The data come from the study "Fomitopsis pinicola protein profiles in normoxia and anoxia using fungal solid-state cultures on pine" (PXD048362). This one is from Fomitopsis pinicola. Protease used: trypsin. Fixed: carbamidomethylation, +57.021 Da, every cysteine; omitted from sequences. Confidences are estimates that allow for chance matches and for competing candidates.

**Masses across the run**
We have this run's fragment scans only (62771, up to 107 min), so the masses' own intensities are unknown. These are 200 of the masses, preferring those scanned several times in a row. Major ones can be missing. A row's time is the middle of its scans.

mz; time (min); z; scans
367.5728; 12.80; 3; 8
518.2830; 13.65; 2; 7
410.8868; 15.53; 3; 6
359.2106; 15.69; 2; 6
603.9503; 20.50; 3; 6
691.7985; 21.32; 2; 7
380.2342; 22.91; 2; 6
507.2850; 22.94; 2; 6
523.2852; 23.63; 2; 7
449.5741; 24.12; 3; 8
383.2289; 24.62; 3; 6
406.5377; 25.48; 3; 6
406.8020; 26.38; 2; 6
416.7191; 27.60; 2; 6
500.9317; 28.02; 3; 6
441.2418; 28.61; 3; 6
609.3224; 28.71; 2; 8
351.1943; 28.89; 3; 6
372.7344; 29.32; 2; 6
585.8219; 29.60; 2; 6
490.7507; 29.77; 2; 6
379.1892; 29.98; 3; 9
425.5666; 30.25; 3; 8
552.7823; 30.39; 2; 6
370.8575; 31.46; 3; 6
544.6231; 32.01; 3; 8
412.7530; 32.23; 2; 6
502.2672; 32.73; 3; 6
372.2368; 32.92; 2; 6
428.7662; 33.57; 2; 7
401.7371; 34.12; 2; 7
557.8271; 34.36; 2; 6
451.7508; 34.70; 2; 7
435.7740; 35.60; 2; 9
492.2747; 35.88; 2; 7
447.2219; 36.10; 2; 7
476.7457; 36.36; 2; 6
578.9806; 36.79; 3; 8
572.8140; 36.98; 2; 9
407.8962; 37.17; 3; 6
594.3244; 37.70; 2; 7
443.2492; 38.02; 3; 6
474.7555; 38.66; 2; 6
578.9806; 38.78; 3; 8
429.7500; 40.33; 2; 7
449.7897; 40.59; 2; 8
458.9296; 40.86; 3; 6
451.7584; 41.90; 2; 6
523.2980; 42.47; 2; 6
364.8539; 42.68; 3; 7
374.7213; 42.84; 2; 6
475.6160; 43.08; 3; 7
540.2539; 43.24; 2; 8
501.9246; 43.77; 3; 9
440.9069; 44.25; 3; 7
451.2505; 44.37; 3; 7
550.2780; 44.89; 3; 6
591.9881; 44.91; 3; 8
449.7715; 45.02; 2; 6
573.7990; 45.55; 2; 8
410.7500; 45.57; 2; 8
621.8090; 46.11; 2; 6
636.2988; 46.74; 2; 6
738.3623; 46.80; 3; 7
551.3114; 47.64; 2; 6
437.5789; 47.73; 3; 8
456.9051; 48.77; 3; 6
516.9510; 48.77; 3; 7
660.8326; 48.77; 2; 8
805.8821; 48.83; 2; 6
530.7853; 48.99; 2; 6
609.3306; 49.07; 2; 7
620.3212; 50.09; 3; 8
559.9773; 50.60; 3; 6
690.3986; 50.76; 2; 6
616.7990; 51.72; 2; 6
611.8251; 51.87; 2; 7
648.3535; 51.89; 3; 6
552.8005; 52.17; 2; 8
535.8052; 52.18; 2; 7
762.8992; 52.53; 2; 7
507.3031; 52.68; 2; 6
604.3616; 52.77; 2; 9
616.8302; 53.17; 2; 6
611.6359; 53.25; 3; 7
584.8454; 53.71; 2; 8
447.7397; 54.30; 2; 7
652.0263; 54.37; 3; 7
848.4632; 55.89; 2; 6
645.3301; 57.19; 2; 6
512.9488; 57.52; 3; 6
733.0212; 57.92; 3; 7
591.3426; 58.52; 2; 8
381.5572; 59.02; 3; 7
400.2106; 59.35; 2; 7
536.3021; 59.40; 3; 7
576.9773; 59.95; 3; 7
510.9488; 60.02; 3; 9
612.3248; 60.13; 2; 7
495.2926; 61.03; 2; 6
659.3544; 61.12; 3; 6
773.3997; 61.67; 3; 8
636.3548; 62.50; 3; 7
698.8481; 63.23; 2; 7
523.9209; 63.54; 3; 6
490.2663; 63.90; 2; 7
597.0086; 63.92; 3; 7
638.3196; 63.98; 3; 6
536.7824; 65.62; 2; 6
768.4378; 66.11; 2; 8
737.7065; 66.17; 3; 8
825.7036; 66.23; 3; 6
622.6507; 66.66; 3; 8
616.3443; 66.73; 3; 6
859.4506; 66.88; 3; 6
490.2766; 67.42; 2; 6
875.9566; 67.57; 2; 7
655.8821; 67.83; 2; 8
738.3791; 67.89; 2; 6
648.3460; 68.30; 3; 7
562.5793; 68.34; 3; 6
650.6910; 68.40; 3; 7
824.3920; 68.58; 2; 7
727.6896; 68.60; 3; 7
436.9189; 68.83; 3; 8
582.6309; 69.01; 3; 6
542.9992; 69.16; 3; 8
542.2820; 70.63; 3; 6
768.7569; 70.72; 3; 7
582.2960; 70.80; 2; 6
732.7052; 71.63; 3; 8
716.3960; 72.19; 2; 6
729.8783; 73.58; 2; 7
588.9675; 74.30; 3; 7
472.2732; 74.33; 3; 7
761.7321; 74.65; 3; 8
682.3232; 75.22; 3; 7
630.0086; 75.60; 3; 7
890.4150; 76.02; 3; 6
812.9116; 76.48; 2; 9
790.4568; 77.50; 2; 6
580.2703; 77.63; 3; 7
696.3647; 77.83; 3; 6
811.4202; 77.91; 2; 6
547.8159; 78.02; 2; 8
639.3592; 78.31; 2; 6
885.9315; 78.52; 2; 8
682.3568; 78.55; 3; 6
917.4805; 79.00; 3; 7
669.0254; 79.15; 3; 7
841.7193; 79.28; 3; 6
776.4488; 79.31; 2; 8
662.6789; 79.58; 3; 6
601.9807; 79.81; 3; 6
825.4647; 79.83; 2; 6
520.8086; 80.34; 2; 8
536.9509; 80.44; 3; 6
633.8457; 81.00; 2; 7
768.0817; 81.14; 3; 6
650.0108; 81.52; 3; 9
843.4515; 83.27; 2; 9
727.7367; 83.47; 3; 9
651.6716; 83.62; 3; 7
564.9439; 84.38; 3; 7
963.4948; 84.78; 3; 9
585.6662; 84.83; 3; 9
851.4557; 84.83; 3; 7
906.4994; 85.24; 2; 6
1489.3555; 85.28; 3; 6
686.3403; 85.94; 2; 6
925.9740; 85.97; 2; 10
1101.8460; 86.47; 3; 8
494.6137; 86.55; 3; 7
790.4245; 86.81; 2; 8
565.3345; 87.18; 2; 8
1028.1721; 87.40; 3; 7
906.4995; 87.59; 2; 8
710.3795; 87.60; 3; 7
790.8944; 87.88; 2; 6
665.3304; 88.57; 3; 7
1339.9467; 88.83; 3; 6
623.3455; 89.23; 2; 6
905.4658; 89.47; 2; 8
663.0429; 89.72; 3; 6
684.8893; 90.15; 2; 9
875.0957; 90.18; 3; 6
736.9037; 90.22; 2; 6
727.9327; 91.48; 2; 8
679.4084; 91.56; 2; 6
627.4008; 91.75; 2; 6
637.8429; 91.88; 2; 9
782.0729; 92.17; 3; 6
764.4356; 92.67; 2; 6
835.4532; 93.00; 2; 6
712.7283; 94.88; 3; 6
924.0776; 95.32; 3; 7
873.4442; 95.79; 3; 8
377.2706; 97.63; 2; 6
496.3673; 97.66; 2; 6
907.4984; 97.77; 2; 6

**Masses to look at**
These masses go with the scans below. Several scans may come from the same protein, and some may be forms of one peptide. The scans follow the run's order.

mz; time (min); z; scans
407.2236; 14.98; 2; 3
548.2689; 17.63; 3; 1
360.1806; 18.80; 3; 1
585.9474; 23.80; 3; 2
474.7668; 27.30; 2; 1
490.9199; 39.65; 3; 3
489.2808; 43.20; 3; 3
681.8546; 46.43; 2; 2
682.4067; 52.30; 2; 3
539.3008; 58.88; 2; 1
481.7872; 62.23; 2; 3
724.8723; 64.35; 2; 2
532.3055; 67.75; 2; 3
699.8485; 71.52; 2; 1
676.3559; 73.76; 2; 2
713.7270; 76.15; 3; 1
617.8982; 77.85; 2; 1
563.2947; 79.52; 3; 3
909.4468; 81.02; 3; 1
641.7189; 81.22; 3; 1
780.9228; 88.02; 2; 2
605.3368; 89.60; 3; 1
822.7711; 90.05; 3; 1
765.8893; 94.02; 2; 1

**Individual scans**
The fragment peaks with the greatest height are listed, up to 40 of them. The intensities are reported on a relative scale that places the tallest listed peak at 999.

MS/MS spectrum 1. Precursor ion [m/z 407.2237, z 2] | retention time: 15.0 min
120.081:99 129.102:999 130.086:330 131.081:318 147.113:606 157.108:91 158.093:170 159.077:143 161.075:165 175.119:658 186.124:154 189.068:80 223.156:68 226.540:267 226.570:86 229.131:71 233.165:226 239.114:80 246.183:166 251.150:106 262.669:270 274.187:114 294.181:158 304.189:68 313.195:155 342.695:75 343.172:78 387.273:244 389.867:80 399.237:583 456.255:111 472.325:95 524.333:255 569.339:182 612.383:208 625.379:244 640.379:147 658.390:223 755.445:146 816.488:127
Ion assignments: no ion series assigned
Top hit: no peptide assigned

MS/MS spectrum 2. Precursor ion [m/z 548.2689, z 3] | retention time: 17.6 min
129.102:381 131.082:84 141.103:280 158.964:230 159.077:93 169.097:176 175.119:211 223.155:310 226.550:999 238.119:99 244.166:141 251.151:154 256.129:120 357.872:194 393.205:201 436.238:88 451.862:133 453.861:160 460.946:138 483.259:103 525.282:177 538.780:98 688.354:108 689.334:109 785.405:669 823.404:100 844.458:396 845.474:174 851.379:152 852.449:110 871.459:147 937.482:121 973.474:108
Ion assignments: 175.119: y1; 525.282: y5; 688.354: y6; 785.405: y7; 393.205: y7++; 973.474: y9; 169.097: b2; 256.129: b3; 238.119: b3-H2O; 141.103: a2
Top hit: APSAAGSGASTPYGHGVR
Reliability: 90%
Other contenders: none

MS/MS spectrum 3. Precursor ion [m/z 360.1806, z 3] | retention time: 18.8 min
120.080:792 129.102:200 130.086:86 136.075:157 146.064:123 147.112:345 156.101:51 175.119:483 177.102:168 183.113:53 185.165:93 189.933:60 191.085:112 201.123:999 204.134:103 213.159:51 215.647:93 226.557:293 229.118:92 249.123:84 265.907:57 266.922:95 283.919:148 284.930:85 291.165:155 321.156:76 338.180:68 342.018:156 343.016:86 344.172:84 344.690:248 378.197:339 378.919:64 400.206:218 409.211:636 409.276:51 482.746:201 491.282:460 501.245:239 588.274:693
Ion assignments: 175.119: y1; 215.647: y3++; 344.690: y5++; 409.211: y6++; 482.746: y7++; 400.206: y6-H2O++; 120.080: Imm-F
Top hit: GGFEEEVRR
Reliability: 99%
Other contenders: none

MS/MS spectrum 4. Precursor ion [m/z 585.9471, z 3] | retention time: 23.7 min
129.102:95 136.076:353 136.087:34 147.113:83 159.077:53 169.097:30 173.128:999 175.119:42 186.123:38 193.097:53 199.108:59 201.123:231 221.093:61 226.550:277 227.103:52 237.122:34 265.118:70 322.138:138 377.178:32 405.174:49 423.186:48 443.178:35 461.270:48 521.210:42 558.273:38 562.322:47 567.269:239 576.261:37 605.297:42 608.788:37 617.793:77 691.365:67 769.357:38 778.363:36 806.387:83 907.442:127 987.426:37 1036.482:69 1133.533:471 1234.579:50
Ion assignments: 147.113: y1; 562.322: y5; 691.365: y6; 806.387: y7; 907.442: y8; 1036.482: y9; 1133.533: y10; 567.269: y10++; 1234.579: y11; 617.793: y11++; 778.363: y14++; 201.123: b2; 129.102: y1-H2O; 608.788: y11-H2O++; 769.357: y14-H2O++; 605.297: b6-H2O; 173.128: a2; 159.077: TG internal; 186.123: GK internal; 193.097: GY-CO internal; 199.108: TP internal; 221.093: GY internal; 227.103: PE internal; 237.122: YT-CO internal; 265.118: YT internal; 322.138: TGY internal; 423.186: TGYT internal; 443.178: PETD internal; 136.076: Imm-Y
Top hit: SLTGYTPETDESGKE(+14.02)K
Reliability: 35%
Other contenders: SLTGYTPETDE(+14.02)SGKEK, probability 20%; SLTGYTPETDESGK(+14.02)EK, probability 20%; anything else, probability 25%
Too few site-determining ions to place the modification firmly.

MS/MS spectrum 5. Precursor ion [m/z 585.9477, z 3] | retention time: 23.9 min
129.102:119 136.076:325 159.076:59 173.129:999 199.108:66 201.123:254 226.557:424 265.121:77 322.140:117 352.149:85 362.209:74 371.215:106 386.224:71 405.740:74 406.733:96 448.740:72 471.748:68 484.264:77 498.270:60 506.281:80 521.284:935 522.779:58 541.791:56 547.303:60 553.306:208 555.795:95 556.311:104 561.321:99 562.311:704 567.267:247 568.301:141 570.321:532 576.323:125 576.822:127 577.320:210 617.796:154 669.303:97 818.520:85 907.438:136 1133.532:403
Ion assignments: 562.311: y5; 907.438: y8; 1133.532: y10; 567.267: y10++; 617.796: y11++; 201.123: b2; 129.102: y1-H2O; 173.129: a2; 159.076: TG internal; 199.108: TP internal; 322.140: TGY internal; 136.076: Imm-Y
Top hit: SLTGYTPETDESGKE(+14.02)K
Reliability: 20%
Other contenders: SLTGYTPETDESGK(+14.02)EK, probability 10%; anything else, probability 70%
Too few site-determining ions to place the modification firmly.

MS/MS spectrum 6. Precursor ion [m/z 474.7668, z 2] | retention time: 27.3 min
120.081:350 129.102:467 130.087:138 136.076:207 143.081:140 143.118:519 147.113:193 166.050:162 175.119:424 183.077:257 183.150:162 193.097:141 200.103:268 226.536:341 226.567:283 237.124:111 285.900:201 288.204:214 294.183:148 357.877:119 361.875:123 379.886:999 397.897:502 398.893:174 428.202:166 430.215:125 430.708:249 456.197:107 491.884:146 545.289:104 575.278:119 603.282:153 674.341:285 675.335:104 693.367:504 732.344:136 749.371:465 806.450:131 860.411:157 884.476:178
Ion assignments: 175.119: y1; 693.367: y7; 806.450: y8; 143.081: b2; 136.076: Imm-Y
Top hit: AALGGAYVAR
Reliability: 90%
Other contenders: none

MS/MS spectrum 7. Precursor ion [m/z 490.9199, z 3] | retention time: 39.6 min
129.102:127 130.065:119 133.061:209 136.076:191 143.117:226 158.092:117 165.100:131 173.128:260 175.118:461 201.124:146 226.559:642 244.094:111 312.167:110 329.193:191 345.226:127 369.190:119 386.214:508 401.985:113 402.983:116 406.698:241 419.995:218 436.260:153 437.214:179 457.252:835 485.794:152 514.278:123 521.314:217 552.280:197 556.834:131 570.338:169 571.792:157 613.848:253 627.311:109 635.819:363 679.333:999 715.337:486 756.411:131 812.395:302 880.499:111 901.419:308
Ion assignments: 175.118: y1; 329.193: y3; 165.100: y3++; 386.214: y4; 457.252: y5; 570.338: y6; 756.411: y7; 514.278: y9++; 635.819: y11++; 679.333: y12++; 201.124: b2; 715.337: b6; 901.419: b7; 571.792: b10++; 158.092: y1-NH3; 312.167: y3-NH3; 369.190: y4-NH3; 627.311: y11-NH3++; 173.128: a2; 244.094: QD internal
Top hit: LSQDRDWLAGPGR
Reliability: 99%
Other contenders: none

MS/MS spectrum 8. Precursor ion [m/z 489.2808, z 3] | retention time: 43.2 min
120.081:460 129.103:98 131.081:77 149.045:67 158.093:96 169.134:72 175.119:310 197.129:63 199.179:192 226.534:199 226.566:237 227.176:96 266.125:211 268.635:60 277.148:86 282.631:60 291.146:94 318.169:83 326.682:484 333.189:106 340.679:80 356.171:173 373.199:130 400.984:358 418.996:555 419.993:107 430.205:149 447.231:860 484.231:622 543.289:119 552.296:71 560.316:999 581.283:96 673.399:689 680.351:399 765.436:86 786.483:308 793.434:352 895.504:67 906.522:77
Ion assignments: 175.119: y1; 326.682: b6++; 765.436: b7; 158.093: y1-NH3; 318.169: b6-NH3++
Top hit: LNPNGRIPTLVDR isolated at M+1
Reliability: 30%
Other contenders: anything else, probability 70%

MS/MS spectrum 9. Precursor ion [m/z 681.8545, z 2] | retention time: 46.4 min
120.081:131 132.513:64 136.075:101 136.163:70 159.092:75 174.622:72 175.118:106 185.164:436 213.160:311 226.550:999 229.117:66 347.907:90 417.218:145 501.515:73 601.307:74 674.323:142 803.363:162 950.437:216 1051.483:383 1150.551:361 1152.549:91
Ion assignments: 175.118: y1; 417.218: y4; 674.323: y6; 803.363: y7; 950.437: y8; 1051.483: y9; 1150.551: y10; 213.160: b2; 185.164: a2; 120.081: Imm-F
Top hit: LVVTFEQEGQGR
Reliability: 99%
Other contenders: none

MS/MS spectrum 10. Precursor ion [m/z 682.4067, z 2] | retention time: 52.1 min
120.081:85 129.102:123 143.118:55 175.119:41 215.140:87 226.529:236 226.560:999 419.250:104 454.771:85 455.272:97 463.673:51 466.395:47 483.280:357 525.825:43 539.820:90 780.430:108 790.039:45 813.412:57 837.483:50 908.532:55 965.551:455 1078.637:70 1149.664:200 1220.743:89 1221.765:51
Ion assignments: 215.140: b2; 837.483: b8; 419.250: b8++; 908.532: b9; 454.771: b9++; 965.551: b10; 483.280: b10++; 1078.637: b11; 539.820: b11++; 1149.664: b12; 455.272: b9++ 13C
Top hit: ITARPAVQAGIAVP
Reliability: 90%
Other contenders: none

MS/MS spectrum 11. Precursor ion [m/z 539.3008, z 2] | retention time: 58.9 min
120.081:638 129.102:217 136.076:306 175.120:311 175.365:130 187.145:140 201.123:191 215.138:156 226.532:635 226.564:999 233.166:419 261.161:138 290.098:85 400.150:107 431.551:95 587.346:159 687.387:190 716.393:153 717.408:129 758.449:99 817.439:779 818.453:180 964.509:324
Ion assignments: 175.120: y1; 587.346: y5; 716.393: y6; 817.439: y7; 964.509: y8; 261.161: b2; 233.166: a2; 120.081: Imm-F
Top hit: IFTEEGLLR
Reliability: 85%
Other contenders: IFTEEGILR, probability 10%
The sequence fits with Ile and with Leu.

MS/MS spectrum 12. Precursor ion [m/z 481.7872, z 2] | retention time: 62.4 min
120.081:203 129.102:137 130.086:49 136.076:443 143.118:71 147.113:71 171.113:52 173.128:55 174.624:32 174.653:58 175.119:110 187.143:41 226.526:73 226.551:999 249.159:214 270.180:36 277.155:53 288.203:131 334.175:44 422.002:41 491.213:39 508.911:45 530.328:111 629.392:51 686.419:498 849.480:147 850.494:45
Ion assignments: 175.119: y1; 288.203: y2; 530.328: y4; 629.392: y5; 686.419: y6; 849.480: y7; 277.155: b2; 334.175: b3; 249.159: a2; 270.180: GVL internal; 136.076: Imm-Y
Top hit: LYGVLEIR
Reliability: 99%
Other contenders: none

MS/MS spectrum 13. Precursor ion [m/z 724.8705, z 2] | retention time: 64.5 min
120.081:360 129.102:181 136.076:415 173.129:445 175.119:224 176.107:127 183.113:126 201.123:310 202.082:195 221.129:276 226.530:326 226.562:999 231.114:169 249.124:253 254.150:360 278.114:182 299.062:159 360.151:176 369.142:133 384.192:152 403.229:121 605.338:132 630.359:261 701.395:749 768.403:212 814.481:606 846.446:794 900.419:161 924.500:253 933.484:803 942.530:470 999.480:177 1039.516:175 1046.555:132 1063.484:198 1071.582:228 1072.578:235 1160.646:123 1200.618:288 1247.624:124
Ion assignments: 175.119: y1; 403.229: y3; 630.359: y5; 701.395: y6; 814.481: y7; 942.530: y8; 1071.582: y9; 1200.618: y10; 249.124: b2; 231.114: b2-H2O; 221.129: a2; 120.081: Imm-F; 1072.578: y9 13C
Top hit: FTEEQIAQVVER
Reliability: 99%
Other contenders: none

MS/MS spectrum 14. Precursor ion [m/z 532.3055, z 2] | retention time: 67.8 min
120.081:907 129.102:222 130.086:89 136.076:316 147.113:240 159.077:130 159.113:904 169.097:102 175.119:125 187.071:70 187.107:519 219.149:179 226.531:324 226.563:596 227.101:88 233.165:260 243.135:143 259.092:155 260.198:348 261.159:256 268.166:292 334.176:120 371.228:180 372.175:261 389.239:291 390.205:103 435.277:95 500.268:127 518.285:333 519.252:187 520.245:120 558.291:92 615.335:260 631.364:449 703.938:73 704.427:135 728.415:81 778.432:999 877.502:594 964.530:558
Ion assignments: 147.113: y1; 260.198: y2; 389.239: y3; 518.285: y4; 631.364: y5; 778.432: y6; 877.502: y7; 964.530: y8; 187.107: b2; 129.102: y1-H2O; 130.086: y1-NH3; 371.228: y3-H2O; 500.268: y4-H2O; 169.097: b2-H2O; 268.166: b3-H2O; 159.113: a2; 233.165: FL-CO internal; 243.135: LE internal; 259.092: EE internal; 261.159: FL internal; 334.176: SVF internal; 372.175: LEE internal; 390.205: FLE internal; 120.081: Imm-F
Top hit: VSVFLEELK
Reliability: 99%
Other contenders: none

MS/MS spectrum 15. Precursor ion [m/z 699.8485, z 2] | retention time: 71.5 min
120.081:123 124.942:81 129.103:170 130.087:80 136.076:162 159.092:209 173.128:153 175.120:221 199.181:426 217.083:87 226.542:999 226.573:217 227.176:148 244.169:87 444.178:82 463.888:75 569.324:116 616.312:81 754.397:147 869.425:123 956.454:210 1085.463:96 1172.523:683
Ion assignments: 175.120: y1; 754.397: y6; 869.425: y7; 956.454: y8; 1172.523: y10; 227.176: b2; 199.181: a2; 217.083: SE internal; 120.081: Imm-F
Top hit: ILSESDADFFVR
Reliability: 90%
Other contenders: none

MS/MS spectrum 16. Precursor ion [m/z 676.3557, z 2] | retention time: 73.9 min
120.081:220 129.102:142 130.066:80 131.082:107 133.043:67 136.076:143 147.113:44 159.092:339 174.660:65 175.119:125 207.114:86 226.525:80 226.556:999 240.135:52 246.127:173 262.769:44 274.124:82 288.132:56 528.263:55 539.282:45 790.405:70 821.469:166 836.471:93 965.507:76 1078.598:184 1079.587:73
Ion assignments: 175.119: y1; 836.471: y7; 965.507: y8; 1078.598: y9; 274.124: b2; 133.043: a1; 246.127: a2; 120.081: Imm-F
Top hit: CLLESQVLSFR
Reliability: 90%
Other contenders: none

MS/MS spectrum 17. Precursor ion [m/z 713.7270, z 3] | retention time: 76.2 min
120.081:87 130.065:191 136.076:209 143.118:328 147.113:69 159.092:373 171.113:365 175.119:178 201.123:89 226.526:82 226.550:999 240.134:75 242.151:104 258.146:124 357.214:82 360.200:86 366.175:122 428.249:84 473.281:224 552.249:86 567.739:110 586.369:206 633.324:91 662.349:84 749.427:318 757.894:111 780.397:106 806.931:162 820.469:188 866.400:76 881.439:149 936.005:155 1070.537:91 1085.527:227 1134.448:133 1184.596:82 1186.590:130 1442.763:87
Ion assignments: 147.113: y1; 662.349: y6; 1070.537: y10; 1442.763: y14; 806.931: y16++; 171.113: b2; 357.214: b4; 428.249: b5; 258.146: y2-H2O; 143.118: a2
Top hit: VAVSAVVASTALHASILADSEK
Reliability: 90%
Other contenders: none
Probably co-isolated: DLHWHNDSEWAYILQGR, charge 3, m/z 714.00; its peaks: 175.119: y1; 360.200: y3; 366.175: b3; 473.281: y4; 586.369: y5; 749.427: y6; 820.469: y7

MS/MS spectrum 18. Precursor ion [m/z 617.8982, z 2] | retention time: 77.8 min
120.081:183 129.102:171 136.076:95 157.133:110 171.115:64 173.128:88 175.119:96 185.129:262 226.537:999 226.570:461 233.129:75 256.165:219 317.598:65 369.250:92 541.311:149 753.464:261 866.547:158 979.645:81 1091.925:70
Ion assignments: 175.119: y1; 541.311: y5; 753.464: y7; 866.547: y8; 185.129: b2; 256.165: b3; 369.250: b4; 157.133: a2
Top hit: ALALIVIPATPR
Reliability: 99%
Other contenders: none

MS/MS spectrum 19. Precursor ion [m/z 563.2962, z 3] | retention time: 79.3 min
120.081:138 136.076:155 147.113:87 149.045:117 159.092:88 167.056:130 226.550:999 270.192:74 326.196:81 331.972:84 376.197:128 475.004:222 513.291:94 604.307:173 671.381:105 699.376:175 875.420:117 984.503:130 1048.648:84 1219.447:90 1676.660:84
Ion assignments: 376.197: y4; 604.307: y6; 875.420: y9; 270.192: b2; 513.291: b4; 699.376: b5; 984.503: b8; 671.381: a5; 159.092: Imm-W
Top hit: RIWGWLGDVDISGGR isolated at M+1
Reliability: 99%
Other contenders: none

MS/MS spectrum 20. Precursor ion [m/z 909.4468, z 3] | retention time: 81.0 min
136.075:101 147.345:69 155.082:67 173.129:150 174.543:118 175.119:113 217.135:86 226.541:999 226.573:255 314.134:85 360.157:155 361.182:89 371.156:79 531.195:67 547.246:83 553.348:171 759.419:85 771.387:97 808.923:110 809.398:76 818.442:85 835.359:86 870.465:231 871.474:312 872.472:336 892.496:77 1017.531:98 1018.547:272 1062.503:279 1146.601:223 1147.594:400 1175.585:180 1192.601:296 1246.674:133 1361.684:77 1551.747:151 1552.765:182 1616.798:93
Ion assignments: 175.119: y1; 553.348: y5; 1192.601: y10; 1551.747: y13; 771.387: b8; 1062.503: b11; 1175.585: b12; 1147.594: a12; 360.157: PFD internal; 136.075: Imm-Y
Top hit: RSPTGSANYAGLPFDPYDYTPLPAR
Reliability: 90%
Other contenders: none

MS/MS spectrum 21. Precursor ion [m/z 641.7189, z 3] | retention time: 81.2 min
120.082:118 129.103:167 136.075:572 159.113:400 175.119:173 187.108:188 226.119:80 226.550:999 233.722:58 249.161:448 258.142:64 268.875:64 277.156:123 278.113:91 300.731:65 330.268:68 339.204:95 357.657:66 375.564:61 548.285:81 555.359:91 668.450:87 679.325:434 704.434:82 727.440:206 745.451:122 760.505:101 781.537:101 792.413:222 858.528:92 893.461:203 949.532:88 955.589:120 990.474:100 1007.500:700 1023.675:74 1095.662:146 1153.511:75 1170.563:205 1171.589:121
Ion assignments: 727.440: y7; 704.434: b7; 858.528: b9; 955.589: b10; 129.103: y1-H2O; 258.142: y2-H2O; 555.359: y5-H2O
Top hit: LHLVALGPGPGALPGLALEK
Reliability: 45%
Other contenders: anything else, probability 55%
Probably co-isolated: IYNTLMELMR, charge 2, m/z 642.33; its peaks: 175.119: y1; 277.156: b2; 548.285: y4; 679.325: y5; 792.413: y6; 893.461: y7; 1007.500: y8; 1170.563: y9

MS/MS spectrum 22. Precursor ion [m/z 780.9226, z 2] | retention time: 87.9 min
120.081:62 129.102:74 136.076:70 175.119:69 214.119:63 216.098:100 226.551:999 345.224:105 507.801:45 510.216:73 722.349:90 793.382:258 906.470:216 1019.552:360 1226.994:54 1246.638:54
Ion assignments: 175.119: y1; 345.224: y3; 722.349: y6; 793.382: y7; 906.470: y8; 1019.552: y9; 214.119: b2; 216.098: NT internal; 120.081: Imm-F
Top hit: VNTNILIAFDDAVR
Reliability: 99%
Other contenders: none

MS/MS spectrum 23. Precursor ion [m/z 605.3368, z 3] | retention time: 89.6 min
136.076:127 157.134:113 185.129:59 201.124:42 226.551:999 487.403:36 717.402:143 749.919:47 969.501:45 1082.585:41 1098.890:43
Ion assignments: 717.402: y6; 969.501: y8; 1082.585: y9; 185.129: b2; 157.134: a2; 136.076: Imm-Y
Top hit: ALYALLSLHDPLNFAR
Reliability: 90%
Other contenders: none

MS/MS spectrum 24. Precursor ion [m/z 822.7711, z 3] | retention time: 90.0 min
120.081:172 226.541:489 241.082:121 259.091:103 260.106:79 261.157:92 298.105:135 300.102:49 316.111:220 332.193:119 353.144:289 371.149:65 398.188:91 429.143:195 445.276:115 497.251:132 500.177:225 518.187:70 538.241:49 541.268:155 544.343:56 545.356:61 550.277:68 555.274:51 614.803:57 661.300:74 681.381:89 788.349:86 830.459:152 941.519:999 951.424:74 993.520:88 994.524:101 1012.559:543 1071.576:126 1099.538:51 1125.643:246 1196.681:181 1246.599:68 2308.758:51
Ion assignments: 830.459: y8; 993.520: y9; 788.349: b7; 1099.538: b10; 1246.599: b11; 541.268: b10-H2O++; 614.803: b11-H2O++; 120.081: Imm-F; 994.524: y9 13C
Top hit: RAETQDSPLTFILYPEGTLVSK isolated at M+1
Reliability: 60%
Other contenders: anything else, probability 40%

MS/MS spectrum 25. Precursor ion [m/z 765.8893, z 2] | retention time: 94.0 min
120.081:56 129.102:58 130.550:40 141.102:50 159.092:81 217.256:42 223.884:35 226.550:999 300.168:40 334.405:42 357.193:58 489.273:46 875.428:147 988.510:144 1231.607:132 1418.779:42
Ion assignments: 489.273: y5; 875.428: y9; 988.510: y10; 1231.607: y12; 300.168: b2; 357.193: b3; 159.092: Imm-W
Top hit: IWGWLGDVDISGGR
Reliability: 90%
Other contenders: none

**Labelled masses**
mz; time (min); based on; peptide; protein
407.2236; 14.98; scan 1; not assigned; -
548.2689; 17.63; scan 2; APSAAGSGASTPYGHGVR; Actin-like ATPase domain-containing protein (S8DL27)
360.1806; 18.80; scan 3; GGFEEEVRR; Actin-like ATPase domain-containing protein (S8DL27)
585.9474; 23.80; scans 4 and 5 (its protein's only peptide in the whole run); SLTGYTPETDESGKE(+14.02)K (only a guess); Alpha-1,4 glucan phosphorylase (A0A165M194), if the peptide is right (rests on one peptide)
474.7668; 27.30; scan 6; AALGGAYVAR; Actin-like ATPase domain-containing protein (S8DL27)
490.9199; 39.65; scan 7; LSQDRDWLAGPGR; Glutathione S-transferase C-terminal-like protein (S8FX65)
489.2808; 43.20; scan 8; LNPNGRIPTLVDR isolated at M+1 (only a guess); Glutathione S-transferase C-terminal-like protein (S8FX65), if the peptide is right
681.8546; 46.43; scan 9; LVVTFEQEGQGR; Phospholipid/glycerol acyltransferase domain-containing protein (S8FSL2)
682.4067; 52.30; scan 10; ITARPAVQAGIAVP; Glutathione S-transferase C-terminal-like protein (S8FX65)
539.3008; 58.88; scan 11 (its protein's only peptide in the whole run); IFTEEGLLR; Mitochondrial tricarboxylate transporter (A0A165M0L8) (rests on one peptide)
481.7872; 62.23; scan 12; LYGVLEIR; Glutathione S-transferase C-terminal-like protein (S8FX65)
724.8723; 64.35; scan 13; FTEEQIAQVVER; Phospholipid/glycerol acyltransferase domain-containing protein (S8FSL2)
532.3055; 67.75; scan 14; VSVFLEELK; Glutathione S-transferase C-terminal-like protein (S8FX65)
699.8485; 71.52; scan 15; ILSESDADFFVR; GST N-terminal domain-containing protein (S8E1V7)
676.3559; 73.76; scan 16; CLLESQVLSFR; Actin-like ATPase domain-containing protein (S8DL27)
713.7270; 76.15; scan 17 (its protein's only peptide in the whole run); VAVSAVVASTALHASILADSEK; DAGKc domain-containing protein (S8EF27) (rests on one peptide)
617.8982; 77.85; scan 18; ALALIVIPATPR; GST N-terminal domain-containing protein (S8E1V7)
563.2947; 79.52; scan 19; RIWGWLGDVDISGGR isolated at M+1; Actin-like ATPase domain-containing protein (S8DL27)
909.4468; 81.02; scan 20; RSPTGSANYAGLPFDPYDYTPLPAR; Actin-like ATPase domain-containing protein (S8DL27)
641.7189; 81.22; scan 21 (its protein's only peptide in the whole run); LHLVALGPGPGALPGLALEK (only a guess); Peroxin-7 (S8FP06), if the peptide is right (rests on one peptide)
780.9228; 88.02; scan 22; VNTNILIAFDDAVR; Amidase domain-containing protein (S8EG58)
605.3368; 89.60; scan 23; ALYALLSLHDPLNFAR; Glycoside hydrolase family 92 protein (S8F5G2)
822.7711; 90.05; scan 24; RAETQDSPLTFILYPEGTLVSK isolated at M+1 (uncertain); Phospholipid/glycerol acyltransferase domain-containing protein (S8FSL2), if the peptide is right
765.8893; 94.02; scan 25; IWGWLGDVDISGGR; Actin-like ATPase domain-containing protein (S8DL27)

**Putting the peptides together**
- Scans 2, 3, 6, 16, 19, 20 and 25: 7 peptides of Actin-like ATPase domain-containing protein (FOMPIDRAFT_1134789, S8DL27, Fomitopsis schrenkii). These scans cover residues 20-34, 202-212, 246-270, 322-331, 347-355 and 382-399 of its 542 residues.
- Scans 7, 10, 12 and 14: 4 peptides of Glutathione S-transferase C-terminal-like protein (FOMPIDRAFT_161269, S8FX65, Fomitopsis schrenkii). These scans cover residues 21-29, 153-173 and 211-224 of its 224 residues. Scan 8 may belong here too.
- Scans 9 and 13: 2 peptides of Phospholipid/glycerol acyltransferase domain-containing protein (FOMPIDRAFT_1058014, S8FSL2, Fomitopsis schrenkii). These scans cover residues 90-113 of its 416 residues. Scan 24 may belong here too.
- Scans 15 and 18: 2 peptides of GST N-terminal domain-containing protein (FOMPIDRAFT_48283, S8E1V7, Fomitopsis schrenkii). These scans cover residues 124-147 of its 256 residues.